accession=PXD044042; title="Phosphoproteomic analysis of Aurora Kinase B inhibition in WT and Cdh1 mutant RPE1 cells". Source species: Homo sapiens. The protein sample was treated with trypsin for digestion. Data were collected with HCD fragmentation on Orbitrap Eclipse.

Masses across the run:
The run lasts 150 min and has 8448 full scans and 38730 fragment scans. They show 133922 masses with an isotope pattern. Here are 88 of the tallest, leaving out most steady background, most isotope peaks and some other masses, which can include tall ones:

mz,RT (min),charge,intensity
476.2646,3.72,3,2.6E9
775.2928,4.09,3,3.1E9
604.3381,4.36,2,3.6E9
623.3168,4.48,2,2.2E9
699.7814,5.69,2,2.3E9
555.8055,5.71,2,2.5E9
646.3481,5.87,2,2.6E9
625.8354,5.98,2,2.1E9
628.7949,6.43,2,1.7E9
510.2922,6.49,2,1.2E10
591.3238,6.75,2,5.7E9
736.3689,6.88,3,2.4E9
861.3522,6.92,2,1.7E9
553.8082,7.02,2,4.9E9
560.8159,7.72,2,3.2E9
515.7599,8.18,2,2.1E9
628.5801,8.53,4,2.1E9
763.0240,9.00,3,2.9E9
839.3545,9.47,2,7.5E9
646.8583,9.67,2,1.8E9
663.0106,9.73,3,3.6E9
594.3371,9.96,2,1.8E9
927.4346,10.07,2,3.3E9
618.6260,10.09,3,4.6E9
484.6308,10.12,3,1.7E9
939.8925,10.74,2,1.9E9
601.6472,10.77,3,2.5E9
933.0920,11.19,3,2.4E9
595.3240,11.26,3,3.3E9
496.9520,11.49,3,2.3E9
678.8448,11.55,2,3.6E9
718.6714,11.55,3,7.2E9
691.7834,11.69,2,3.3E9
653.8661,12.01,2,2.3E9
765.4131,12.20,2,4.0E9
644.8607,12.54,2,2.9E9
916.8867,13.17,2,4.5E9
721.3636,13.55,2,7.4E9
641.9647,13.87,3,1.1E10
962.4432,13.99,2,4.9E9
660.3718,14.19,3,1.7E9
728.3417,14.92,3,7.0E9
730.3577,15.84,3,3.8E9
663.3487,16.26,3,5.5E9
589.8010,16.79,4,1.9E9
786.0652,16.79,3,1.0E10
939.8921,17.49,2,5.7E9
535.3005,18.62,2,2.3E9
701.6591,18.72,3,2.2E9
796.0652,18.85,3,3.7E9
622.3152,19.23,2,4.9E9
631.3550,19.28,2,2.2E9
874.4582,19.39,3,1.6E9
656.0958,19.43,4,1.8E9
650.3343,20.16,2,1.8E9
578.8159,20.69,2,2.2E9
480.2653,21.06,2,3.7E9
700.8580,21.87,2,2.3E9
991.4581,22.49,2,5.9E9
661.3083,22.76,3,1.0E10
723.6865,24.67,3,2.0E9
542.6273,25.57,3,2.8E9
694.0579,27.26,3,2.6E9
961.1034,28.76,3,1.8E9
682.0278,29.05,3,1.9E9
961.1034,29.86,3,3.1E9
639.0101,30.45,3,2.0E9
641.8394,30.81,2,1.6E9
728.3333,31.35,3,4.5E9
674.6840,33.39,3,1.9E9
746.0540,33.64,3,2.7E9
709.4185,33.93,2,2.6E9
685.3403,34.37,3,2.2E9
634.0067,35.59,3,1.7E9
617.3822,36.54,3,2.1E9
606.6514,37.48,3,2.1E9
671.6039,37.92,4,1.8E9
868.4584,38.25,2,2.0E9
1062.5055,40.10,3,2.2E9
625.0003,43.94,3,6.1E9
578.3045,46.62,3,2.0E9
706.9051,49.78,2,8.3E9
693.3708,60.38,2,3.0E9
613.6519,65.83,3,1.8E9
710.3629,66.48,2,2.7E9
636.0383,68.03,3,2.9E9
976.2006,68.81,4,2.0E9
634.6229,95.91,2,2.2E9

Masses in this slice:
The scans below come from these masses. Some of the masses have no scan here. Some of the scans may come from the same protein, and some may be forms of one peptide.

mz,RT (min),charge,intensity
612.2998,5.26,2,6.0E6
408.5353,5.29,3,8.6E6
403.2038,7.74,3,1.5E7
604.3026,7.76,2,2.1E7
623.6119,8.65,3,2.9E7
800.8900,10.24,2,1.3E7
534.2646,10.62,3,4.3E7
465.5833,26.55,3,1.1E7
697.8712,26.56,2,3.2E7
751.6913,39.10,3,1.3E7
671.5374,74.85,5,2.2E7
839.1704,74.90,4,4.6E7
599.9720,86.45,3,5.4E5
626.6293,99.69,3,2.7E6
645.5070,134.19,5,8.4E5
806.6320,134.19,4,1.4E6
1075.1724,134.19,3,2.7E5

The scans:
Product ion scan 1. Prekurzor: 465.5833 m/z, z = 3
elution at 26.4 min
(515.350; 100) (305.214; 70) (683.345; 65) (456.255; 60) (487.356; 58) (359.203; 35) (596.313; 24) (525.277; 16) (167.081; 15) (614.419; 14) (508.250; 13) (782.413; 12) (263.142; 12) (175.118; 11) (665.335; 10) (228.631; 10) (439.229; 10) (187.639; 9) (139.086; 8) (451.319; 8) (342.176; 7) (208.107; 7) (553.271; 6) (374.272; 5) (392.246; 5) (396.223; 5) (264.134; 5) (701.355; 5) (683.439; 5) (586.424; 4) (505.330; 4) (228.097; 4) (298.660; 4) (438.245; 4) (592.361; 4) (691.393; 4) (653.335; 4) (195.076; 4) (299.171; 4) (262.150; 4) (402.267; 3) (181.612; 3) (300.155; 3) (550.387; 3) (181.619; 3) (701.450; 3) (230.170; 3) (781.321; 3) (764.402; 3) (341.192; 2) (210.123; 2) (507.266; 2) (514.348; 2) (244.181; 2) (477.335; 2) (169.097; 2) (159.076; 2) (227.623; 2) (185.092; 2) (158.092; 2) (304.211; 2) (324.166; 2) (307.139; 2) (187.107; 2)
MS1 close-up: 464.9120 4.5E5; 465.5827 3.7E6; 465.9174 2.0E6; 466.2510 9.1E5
Rank 1: (+304.21)-PIVSAS(+79.97)PPSR
Match probability: 99%
From: RNA-binding protein 33 (RBM33, Q96EV2)
Interpreted peaks: 175.12 y1; 262.15 y2; 359.20 y3; 456.26 y4; 228.63 y4++; 781.32 y7; 402.27 b1; 515.35 b2; 614.42 b3; 701.45 b4; 158.09 y1-NH3; 341.19 y3-H2O; 342.18 y3-NH3; 438.25 y4-H2O; 439.23 y4-NH3; 525.28 y5-H3PO4; 263.14 y5-H3PO4++; 596.31 y6-H3PO4; 298.66 y6-H3PO4++; 683.35 y7-H3PO4; 782.41 y8-H3PO4; 683.44 b4-H2O; 374.27 a1; 487.36 a2; 586.42 a3; 159.08 internal SA; 167.08 internal PS-H2O; 169.10 internal VS-H2O; 185.09 internal PS; 187.11 internal VS; 305.21 intact tag

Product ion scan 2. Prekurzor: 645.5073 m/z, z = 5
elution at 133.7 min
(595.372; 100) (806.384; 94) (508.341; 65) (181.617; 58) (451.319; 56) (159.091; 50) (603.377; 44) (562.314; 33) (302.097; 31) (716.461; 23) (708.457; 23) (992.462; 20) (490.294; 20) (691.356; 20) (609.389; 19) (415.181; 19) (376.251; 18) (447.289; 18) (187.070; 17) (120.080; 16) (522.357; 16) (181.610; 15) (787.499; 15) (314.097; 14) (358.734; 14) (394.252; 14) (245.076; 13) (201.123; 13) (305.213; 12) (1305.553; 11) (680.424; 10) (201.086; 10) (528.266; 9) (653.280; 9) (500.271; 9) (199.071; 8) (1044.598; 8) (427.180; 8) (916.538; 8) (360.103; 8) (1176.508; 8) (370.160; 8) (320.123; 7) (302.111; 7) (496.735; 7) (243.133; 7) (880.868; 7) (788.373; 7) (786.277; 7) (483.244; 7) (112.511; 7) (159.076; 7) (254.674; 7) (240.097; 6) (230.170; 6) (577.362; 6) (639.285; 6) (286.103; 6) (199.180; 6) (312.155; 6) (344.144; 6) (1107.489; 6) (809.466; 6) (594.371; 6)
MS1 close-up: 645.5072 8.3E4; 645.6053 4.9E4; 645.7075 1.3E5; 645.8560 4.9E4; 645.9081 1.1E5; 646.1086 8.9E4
Rank 1: (+304.21)-AADEDWDS(+79.97)ELEDDLLGEDLLSGK(+304.21)
Match probability: 99%
From: RNA-binding protein 33 (RBM33, Q96EV2)
Interpreted peaks: 451.32 y1; 508.34 y2; 254.67 y2++; 595.37 y3; 708.46 y4; 376.25 b1; 447.29 b2; 562.31 b3; 691.36 b4; 806.38 b5; 992.46 b6; 1107.49 b7; 577.36 y3-H2O; 788.37 b5-H2O; 1176.51 b8-H3PO4; 1305.55 b9-H3PO4; 159.08 internal AD-CO; 187.07 internal AD; 201.12 internal LS; 243.13 internal EL; 245.08 internal DE; 302.10 internal GED; 302.11 internal DW; 344.14 internal DDL; 360.10 internal DED; 415.18 internal LGED; 159.09 imm W; 305.21 intact tag

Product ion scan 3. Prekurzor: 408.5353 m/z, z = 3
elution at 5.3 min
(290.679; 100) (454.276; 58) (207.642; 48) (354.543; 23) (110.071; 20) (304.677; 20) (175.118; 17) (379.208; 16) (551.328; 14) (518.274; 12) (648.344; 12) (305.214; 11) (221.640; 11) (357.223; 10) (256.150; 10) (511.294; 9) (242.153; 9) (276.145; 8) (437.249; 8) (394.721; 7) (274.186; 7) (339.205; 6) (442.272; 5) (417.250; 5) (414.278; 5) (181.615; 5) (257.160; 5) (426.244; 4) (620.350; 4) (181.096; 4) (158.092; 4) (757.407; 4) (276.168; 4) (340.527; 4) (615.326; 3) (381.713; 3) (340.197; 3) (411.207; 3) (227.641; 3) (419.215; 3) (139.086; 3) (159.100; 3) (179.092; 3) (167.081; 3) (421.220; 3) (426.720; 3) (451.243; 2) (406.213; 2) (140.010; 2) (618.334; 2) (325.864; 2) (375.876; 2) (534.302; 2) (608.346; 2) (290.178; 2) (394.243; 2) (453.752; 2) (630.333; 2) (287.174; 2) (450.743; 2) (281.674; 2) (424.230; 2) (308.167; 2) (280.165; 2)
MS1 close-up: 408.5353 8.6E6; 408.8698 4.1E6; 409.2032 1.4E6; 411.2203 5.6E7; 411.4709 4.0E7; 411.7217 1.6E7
Rank 1: (+304.21)-HS(+79.97)PPM(+15.99)VR
Match probability: 99%
From: Phosphoribosyl pyrophosphate synthase-associated protein 2 (PRPSAP2, O60256)
Interpreted peaks: 175.12 y1; 274.19 y2; 421.22 y3; 518.27 y4; 615.33 y5; 308.17 y5++; 442.27 b1; 221.64 b1++; 158.09 y1-NH3; 257.16 y2-NH3; 357.22 y3-CH4SO; 454.28 y4-CH4SO; 551.33 y5-CH4SO; 276.17 y5-CH4SO++; 511.29 b2-H3PO4; 256.15 b2-H3PO4++; 608.35 b3-H3PO4; 304.68 b3-H3PO4++; 426.72 b5-H3PO4++; 414.28 a1; 375.88 p-H3PO4+++; 110.07 imm H; 305.21 intact tag

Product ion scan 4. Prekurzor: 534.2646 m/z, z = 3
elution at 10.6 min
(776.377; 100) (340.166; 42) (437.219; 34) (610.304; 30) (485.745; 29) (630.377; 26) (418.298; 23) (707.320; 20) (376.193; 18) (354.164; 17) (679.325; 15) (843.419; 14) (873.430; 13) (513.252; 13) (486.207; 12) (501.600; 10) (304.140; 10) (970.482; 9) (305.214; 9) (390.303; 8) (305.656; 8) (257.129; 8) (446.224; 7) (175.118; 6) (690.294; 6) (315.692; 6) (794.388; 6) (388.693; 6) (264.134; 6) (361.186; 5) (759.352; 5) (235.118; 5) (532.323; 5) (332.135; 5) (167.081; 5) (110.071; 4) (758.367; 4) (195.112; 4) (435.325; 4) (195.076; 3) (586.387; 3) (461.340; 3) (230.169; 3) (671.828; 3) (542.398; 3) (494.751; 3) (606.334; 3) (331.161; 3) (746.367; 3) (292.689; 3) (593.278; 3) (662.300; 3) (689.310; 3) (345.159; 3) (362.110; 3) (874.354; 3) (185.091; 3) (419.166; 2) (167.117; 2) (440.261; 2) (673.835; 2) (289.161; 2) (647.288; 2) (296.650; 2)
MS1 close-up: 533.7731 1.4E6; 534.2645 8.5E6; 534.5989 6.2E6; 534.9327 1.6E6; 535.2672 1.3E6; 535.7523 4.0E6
Rank 1: (+304.21)-LDPPPS(+79.97)PHSNR
Match probability: 99%
From: Arf-GAP with GTPase, ANK repeat and PH domain-containing protein 3 (AGAP3, Q96P47)
Interpreted peaks: 175.12 y1; 289.16 y2; 376.19 y3; 513.25 y4; 257.13 y4++; 610.30 y5; 305.66 y5++; 874.35 y7; 486.21 y8++; 418.30 b1; 630.38 b3; 593.28 y5-NH3; 296.65 y5-H2O++; 679.33 y6-H3PO4; 340.17 y6-H3PO4++; 776.38 y7-H3PO4; 388.69 y7-H3PO4++; 873.43 y8-H3PO4; 437.22 y8-H3PO4++; 970.48 y9-H3PO4; 485.75 y9-H3PO4++; 390.30 a1; 501.60 p-H3PO4+++; 167.12 internal PP-CO; 195.11 internal PP; 235.12 internal PH; 362.11 internal PPS(+79.97); 110.07 imm H; 305.21 intact tag

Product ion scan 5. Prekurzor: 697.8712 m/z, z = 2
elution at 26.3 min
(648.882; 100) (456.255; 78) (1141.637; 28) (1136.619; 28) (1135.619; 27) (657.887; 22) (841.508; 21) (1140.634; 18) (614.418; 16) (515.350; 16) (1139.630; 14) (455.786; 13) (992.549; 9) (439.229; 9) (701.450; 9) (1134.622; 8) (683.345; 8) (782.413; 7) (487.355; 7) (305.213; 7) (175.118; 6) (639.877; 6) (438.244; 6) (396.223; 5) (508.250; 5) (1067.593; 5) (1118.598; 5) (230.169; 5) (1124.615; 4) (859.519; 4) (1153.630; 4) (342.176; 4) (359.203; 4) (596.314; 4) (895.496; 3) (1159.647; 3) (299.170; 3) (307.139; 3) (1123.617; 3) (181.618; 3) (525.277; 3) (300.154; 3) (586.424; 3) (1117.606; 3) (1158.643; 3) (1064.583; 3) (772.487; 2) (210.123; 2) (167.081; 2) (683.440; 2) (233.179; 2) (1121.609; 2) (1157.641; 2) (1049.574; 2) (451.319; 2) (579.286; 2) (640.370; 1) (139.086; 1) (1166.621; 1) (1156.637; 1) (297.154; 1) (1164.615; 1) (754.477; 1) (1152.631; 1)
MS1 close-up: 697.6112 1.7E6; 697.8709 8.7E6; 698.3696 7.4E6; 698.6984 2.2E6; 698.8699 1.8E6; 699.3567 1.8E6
Same neutral mass as scan 1, in a different charge state and at about the same time. The peaks in common include scan 1's b2, b3, b4, y1, y3 and y4.
Rank 1: (+304.21)-PIVSAS(+79.97)PPSR
Match probability: 99%
From: RNA-binding protein 33 (RBM33, Q96EV2)
Interpreted peaks: 175.12 y1; 359.20 y3; 456.26 y4; 515.35 b2; 614.42 b3; 701.45 b4; 772.49 b5; 342.18 y3-NH3; 438.24 y4-H2O; 439.23 y4-NH3; 525.28 y5-H3PO4; 596.31 y6-H3PO4; 683.35 y7-H3PO4; 782.41 y8-H3PO4; 895.50 y9-H3PO4; 683.44 b4-H2O; 754.48 b5-H2O; 841.51 b6-H3PO4; 487.36 a2; 586.42 a3; 648.88 p-H3PO4++; 305.21 intact tag

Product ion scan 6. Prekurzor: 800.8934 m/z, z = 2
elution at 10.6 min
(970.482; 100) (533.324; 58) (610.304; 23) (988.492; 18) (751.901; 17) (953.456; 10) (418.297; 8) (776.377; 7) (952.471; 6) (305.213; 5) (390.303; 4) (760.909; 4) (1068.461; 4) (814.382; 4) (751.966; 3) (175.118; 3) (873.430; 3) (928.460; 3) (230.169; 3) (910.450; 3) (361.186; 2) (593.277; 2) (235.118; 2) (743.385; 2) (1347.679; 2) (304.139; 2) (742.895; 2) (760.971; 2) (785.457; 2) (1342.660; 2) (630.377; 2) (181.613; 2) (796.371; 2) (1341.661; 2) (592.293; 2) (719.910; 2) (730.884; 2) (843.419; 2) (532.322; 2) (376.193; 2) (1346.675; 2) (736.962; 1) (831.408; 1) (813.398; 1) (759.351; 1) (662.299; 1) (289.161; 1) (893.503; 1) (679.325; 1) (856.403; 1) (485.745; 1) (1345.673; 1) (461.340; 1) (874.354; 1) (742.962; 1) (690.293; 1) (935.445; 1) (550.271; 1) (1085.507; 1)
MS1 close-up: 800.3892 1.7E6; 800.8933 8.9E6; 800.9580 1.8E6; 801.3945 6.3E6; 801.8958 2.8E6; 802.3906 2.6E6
The same neutral mass as scan 4, in a different charge state and at about the same time. The peaks in common include scan 4's b1, b3, y1, y2, y3, y5 and y7.
Rank 1: (+304.21)-LDPPPS(+79.97)PHSNR
Match probability: 99%
From: Arf-GAP with GTPase, ANK repeat and PH domain-containing protein 3 (AGAP3, Q96P47)
Interpreted peaks: 175.12 y1; 289.16 y2; 376.19 y3; 610.30 y5; 874.35 y7; 1068.46 y9; 418.30 b1; 533.32 b2; 630.38 b3; 592.29 y5-H2O; 593.28 y5-NH3; 679.33 y6-H3PO4; 776.38 y7-H3PO4; 873.43 y8-H3PO4; 970.48 y9-H3PO4; 485.75 y9-H3PO4++; 1085.51 y10-H3PO4; 893.50 b6-H3PO4; 390.30 a1; 751.90 p-H3PO4++; 235.12 internal PH; 305.21 intact tag

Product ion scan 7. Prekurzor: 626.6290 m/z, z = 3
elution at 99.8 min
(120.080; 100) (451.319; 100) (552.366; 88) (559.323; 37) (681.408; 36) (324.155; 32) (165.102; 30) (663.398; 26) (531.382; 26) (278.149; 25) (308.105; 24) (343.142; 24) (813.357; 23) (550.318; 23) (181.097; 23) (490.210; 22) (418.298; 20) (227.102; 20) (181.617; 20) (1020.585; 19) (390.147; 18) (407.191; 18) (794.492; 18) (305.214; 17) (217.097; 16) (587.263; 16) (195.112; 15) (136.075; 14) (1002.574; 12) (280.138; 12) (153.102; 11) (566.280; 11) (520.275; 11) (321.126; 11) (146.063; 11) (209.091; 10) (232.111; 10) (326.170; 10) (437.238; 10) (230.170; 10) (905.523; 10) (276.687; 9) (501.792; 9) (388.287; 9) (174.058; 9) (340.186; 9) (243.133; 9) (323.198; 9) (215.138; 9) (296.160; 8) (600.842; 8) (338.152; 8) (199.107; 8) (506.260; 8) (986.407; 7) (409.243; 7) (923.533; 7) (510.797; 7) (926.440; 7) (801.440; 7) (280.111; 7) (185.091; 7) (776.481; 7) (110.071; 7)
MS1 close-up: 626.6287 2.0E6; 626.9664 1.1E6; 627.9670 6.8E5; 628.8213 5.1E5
Rank 1: (+42.01)-MFC(+57.02)VT(+79.97)PPELETK(+304.21)
Match probability: 99%
From: Phosphoribosyl pyrophosphate synthase-associated protein 2 (PRPSAP2, O60256)
Interpreted peaks: 451.32 y1; 552.37 y2; 276.69 y2++; 681.41 y3; 794.49 y4; 923.53 y5; 1020.59 y6; 510.80 y6++; 559.32 y7++; 174.06 b1; 321.13 b2; 663.40 y3-H2O; 776.48 y4-H2O; 905.52 y5-H2O; 1002.57 y6-H2O; 501.79 y6-H2O++; 550.32 y7-H2O++; 600.84 y8-H3PO4++; 986.41 b8-H3PO4; 146.06 a1; 195.11 internal PP; 199.11 internal PE-CO; 209.09 internal PE-H2O; 215.14 internal EL-CO; 227.10 internal PE; 243.13 internal EL; 280.11 internal FC(+57.02)-CO; 308.11 internal FC(+57.02); 324.16 internal PPE; 340.19 internal PEL; 437.24 internal PPEL; 566.28 internal PPELE; 120.08 imm F; 305.21 intact tag

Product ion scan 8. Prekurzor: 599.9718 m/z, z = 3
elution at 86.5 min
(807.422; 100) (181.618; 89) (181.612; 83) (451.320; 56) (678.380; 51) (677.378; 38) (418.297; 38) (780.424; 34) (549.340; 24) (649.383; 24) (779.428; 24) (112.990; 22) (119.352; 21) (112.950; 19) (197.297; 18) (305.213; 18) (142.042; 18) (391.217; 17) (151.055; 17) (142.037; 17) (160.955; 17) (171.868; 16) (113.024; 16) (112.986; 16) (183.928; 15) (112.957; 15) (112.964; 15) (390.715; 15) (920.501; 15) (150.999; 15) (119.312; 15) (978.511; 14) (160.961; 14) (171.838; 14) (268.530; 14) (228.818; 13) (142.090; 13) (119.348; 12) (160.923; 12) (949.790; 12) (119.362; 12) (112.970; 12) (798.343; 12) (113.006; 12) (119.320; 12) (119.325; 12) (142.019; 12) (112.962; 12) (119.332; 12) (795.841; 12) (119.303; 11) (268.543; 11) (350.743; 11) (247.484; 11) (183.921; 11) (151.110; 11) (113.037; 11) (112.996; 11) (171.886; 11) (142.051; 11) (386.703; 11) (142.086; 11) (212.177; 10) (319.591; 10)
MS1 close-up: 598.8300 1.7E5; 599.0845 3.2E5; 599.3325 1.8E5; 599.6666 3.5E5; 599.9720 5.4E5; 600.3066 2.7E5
Rank 1: (+304.21)-LMEEIMS(+79.97)EK(+304.21)
Match probability: 99%
From: Probable ATP-dependent RNA helicase DDX5 (DDX5, P17844)
Interpreted peaks: 451.32 y1; 418.30 b1; 549.34 b2; 678.38 b3; 807.42 b4; 920.50 b5; 649.38 y3-H3PO4; 780.42 y4-H3PO4; 390.72 y4-H3PO4++; 779.43 a4; 305.21 intact tag

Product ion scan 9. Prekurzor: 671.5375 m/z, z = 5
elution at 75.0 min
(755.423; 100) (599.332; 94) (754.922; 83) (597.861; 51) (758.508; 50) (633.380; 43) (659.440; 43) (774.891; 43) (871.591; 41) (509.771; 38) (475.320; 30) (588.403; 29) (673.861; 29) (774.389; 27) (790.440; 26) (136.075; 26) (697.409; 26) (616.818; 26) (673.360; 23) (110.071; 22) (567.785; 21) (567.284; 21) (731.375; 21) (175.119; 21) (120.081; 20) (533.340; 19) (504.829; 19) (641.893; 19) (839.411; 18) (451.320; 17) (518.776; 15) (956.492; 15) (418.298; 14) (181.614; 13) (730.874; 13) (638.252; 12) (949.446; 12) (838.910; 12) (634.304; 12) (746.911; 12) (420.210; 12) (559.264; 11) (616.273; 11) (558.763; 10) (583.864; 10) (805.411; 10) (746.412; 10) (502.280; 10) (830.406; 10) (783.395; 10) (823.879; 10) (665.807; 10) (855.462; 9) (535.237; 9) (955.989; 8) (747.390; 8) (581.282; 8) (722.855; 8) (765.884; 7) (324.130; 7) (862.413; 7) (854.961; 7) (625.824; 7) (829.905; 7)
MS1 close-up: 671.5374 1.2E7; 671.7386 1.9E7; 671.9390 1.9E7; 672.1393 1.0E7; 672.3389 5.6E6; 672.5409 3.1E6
Rank 1: (+304.21)-LGIAVIHGEAQDAESDLVDGRHS(+79.97)PPMVR
Match probability: 99%
From: Phosphoribosyl pyrophosphate synthase-associated protein 2 (PRPSAP2, O60256)
Interpreted peaks: 175.12 y1; 502.28 y4; 599.33 y5; 558.76 y9++; 616.27 y10++; 665.81 y11++; 418.30 b1; 475.32 b2; 588.40 b3; 659.44 b4; 758.51 b5; 871.59 b6; 504.83 b7++; 533.34 b8++; 597.86 b9++; 633.38 b10++; 697.41 b11++; 754.92 b12++; 790.44 b13++; 854.96 b14++; 955.99 b16++; 805.41 y7-H3PO4; 509.77 y9-H3PO4++; 567.28 y10-H3PO4++; 616.82 y11-H3PO4++; 673.36 y12-H3PO4++; 730.87 y13-H3PO4++; 774.39 y14-H3PO4++; 838.91 y15-H3PO4++; 746.41 b12-NH3++; 324.13 internal HGE; 110.07 imm H; 559.26 y9++ M+1; 567.79 y10-H3PO4++ M+1; 673.86 y12-H3PO4++ M+1; 731.38 y13-H3PO4++ M+1; 746.91 b12-NH3++ M+1; 755.42 b12++ M+1; 774.89 y14-H3PO4++ M+1; 839.41 y15-H3PO4++ M+1; 855.46 b14++ M+1; 956.49 b16++ M+1

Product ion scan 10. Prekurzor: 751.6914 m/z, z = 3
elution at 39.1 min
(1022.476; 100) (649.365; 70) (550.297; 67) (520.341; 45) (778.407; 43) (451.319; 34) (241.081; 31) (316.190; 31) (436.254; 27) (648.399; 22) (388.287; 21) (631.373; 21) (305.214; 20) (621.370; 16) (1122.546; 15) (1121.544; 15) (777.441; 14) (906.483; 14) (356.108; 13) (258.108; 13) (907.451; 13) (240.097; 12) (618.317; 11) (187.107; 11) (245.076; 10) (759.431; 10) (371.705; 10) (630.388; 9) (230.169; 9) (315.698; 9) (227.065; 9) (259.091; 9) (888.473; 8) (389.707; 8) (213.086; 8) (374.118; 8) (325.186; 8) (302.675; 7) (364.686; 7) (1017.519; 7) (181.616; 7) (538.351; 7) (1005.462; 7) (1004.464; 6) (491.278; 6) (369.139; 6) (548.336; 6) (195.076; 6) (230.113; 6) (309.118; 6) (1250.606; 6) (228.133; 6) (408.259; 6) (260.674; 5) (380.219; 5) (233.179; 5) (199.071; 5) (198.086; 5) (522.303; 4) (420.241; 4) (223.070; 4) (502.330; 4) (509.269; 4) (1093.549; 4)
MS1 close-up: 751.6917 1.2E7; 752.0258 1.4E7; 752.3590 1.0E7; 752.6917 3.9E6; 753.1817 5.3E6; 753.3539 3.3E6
Rank 1: (+304.21)-MNVEEDVQEEQS(+79.97)K(+304.21)
Match probability: 99%
From: Nucleolar protein 14 (NOP14, P78316)
Interpreted peaks: 451.32 y1; 618.32 y2; 1004.46 y5; 436.25 b1; 550.30 b2; 649.37 b3; 778.41 b4; 907.45 b5; 1022.48 b6; 1121.54 b7; 520.34 y2-H3PO4; 260.67 y2-H3PO4++; 648.40 y3-H3PO4; 364.69 y3-H2O++; 777.44 y4-H3PO4; 906.48 y5-H3PO4; 408.26 a1; 522.30 a2; 621.37 a3; 1093.55 a7; 227.07 internal ED-H2O; 228.13 internal VQ; 230.11 internal QE-CO; 240.10 internal QE-H2O; 241.08 internal EE-H2O; 245.08 internal ED; 258.11 internal QE; 259.09 internal EE; 356.11 internal EED-H2O; 374.12 internal EED; 305.21 intact tag; 1005.46 y5 M+1; 1122.55 b7 M+1

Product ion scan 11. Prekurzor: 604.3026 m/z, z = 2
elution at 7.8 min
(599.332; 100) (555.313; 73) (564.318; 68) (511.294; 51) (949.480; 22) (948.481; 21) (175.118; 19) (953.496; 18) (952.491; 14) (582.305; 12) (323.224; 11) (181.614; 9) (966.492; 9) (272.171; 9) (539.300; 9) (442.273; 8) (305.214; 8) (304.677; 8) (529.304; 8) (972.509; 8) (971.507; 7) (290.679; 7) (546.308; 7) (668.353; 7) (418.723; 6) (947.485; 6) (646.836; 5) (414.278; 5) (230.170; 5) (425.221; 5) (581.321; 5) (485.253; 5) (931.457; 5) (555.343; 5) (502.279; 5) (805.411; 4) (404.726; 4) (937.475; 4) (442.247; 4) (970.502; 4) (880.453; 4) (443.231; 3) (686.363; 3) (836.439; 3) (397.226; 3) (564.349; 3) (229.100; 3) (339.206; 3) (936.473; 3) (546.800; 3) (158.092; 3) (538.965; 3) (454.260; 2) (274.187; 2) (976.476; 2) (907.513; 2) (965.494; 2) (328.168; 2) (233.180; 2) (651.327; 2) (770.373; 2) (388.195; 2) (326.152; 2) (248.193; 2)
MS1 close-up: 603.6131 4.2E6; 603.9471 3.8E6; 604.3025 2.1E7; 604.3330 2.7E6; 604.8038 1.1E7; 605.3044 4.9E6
Against scan 3, this peptide measures about 15.99 Da lighter. The peaks in common include scan 3's b1, y1 and y2. Moved by the same mass: scan 3's y4 to 502.28, y5 to 599.33.
Rank 1: (+304.21)-HS(+79.97)PPMVR
Match probability: 99%
From: Phosphoribosyl pyrophosphate synthase-associated protein 2 (PRPSAP2, O60256)
Interpreted peaks: 175.12 y1; 274.19 y2; 502.28 y4; 599.33 y5; 442.27 b1; 158.09 y1-NH3; 485.25 y4-NH3; 582.31 y5-NH3; 668.35 y6-H3PO4; 511.29 b2-H3PO4; 836.44 b5-H3PO4; 418.72 b5-H3PO4++; 414.28 a1; 555.31 p-H3PO4++; 229.10 internal PM; 326.15 internal PPM; 328.17 internal PMV; 425.22 internal PPMV; 305.21 intact tag

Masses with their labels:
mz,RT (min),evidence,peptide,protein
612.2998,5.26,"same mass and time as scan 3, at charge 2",(+304.21)-HS(+79.97)PPM(+15.99)VR,PRPSAP2
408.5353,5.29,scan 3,(+304.21)-HS(+79.97)PPM(+15.99)VR,PRPSAP2
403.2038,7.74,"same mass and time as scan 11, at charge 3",(+304.21)-HS(+79.97)PPMVR,PRPSAP2
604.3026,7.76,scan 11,(+304.21)-HS(+79.97)PPMVR,PRPSAP2
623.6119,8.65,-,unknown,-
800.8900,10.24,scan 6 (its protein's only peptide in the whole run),(+304.21)-LDPPPS(+79.97)PHSNR,AGAP3 (rests on one peptide)
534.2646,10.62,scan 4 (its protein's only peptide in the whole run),(+304.21)-LDPPPS(+79.97)PHSNR,AGAP3 (rests on one peptide)
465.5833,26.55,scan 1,(+304.21)-PIVSAS(+79.97)PPSR,RBM33
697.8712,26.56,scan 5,(+304.21)-PIVSAS(+79.97)PPSR,RBM33
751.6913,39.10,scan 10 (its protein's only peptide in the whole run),(+304.21)-MNVEEDVQEEQS(+79.97)K(+304.21),NOP14 (rests on one peptide)
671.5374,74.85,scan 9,(+304.21)-LGIAVIHGEAQDAESDLVDGRHS(+79.97)PPMVR,PRPSAP2
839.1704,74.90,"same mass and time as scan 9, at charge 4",(+304.21)-LGIAVIHGEAQDAESDLVDGRHS(+79.97)PPMVR,PRPSAP2
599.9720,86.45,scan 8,(+304.21)-LMEEIMS(+79.97)EK(+304.21),DDX5
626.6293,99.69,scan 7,(+42.01)-MFC(+57.02)VT(+79.97)PPELETK(+304.21),PRPSAP2
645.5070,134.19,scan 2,(+304.21)-AADEDWDS(+79.97)ELEDDLLGEDLLSGK(+304.21),RBM33
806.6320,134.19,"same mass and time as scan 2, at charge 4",(+304.21)-AADEDWDS(+79.97)ELEDDLLGEDLLSGK(+304.21),RBM33
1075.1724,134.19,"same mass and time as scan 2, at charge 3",(+304.21)-AADEDWDS(+79.97)ELEDDLLGEDLLSGK(+304.21),RBM33

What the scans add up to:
- Scans 1, 2 and 5: 2 peptides of RNA-binding protein 33 (RBM33, Q96EV2). These scans cover residues 34-56 and 736-745 of its 1170 residues.
- Scans 3, 7, 9 and 11: 3 peptides of Phosphoribosyl pyrophosphate synthase-associated protein 2 (PRPSAP2, O60256). These scans cover residues 1-12 and 205-232 of its 369 residues.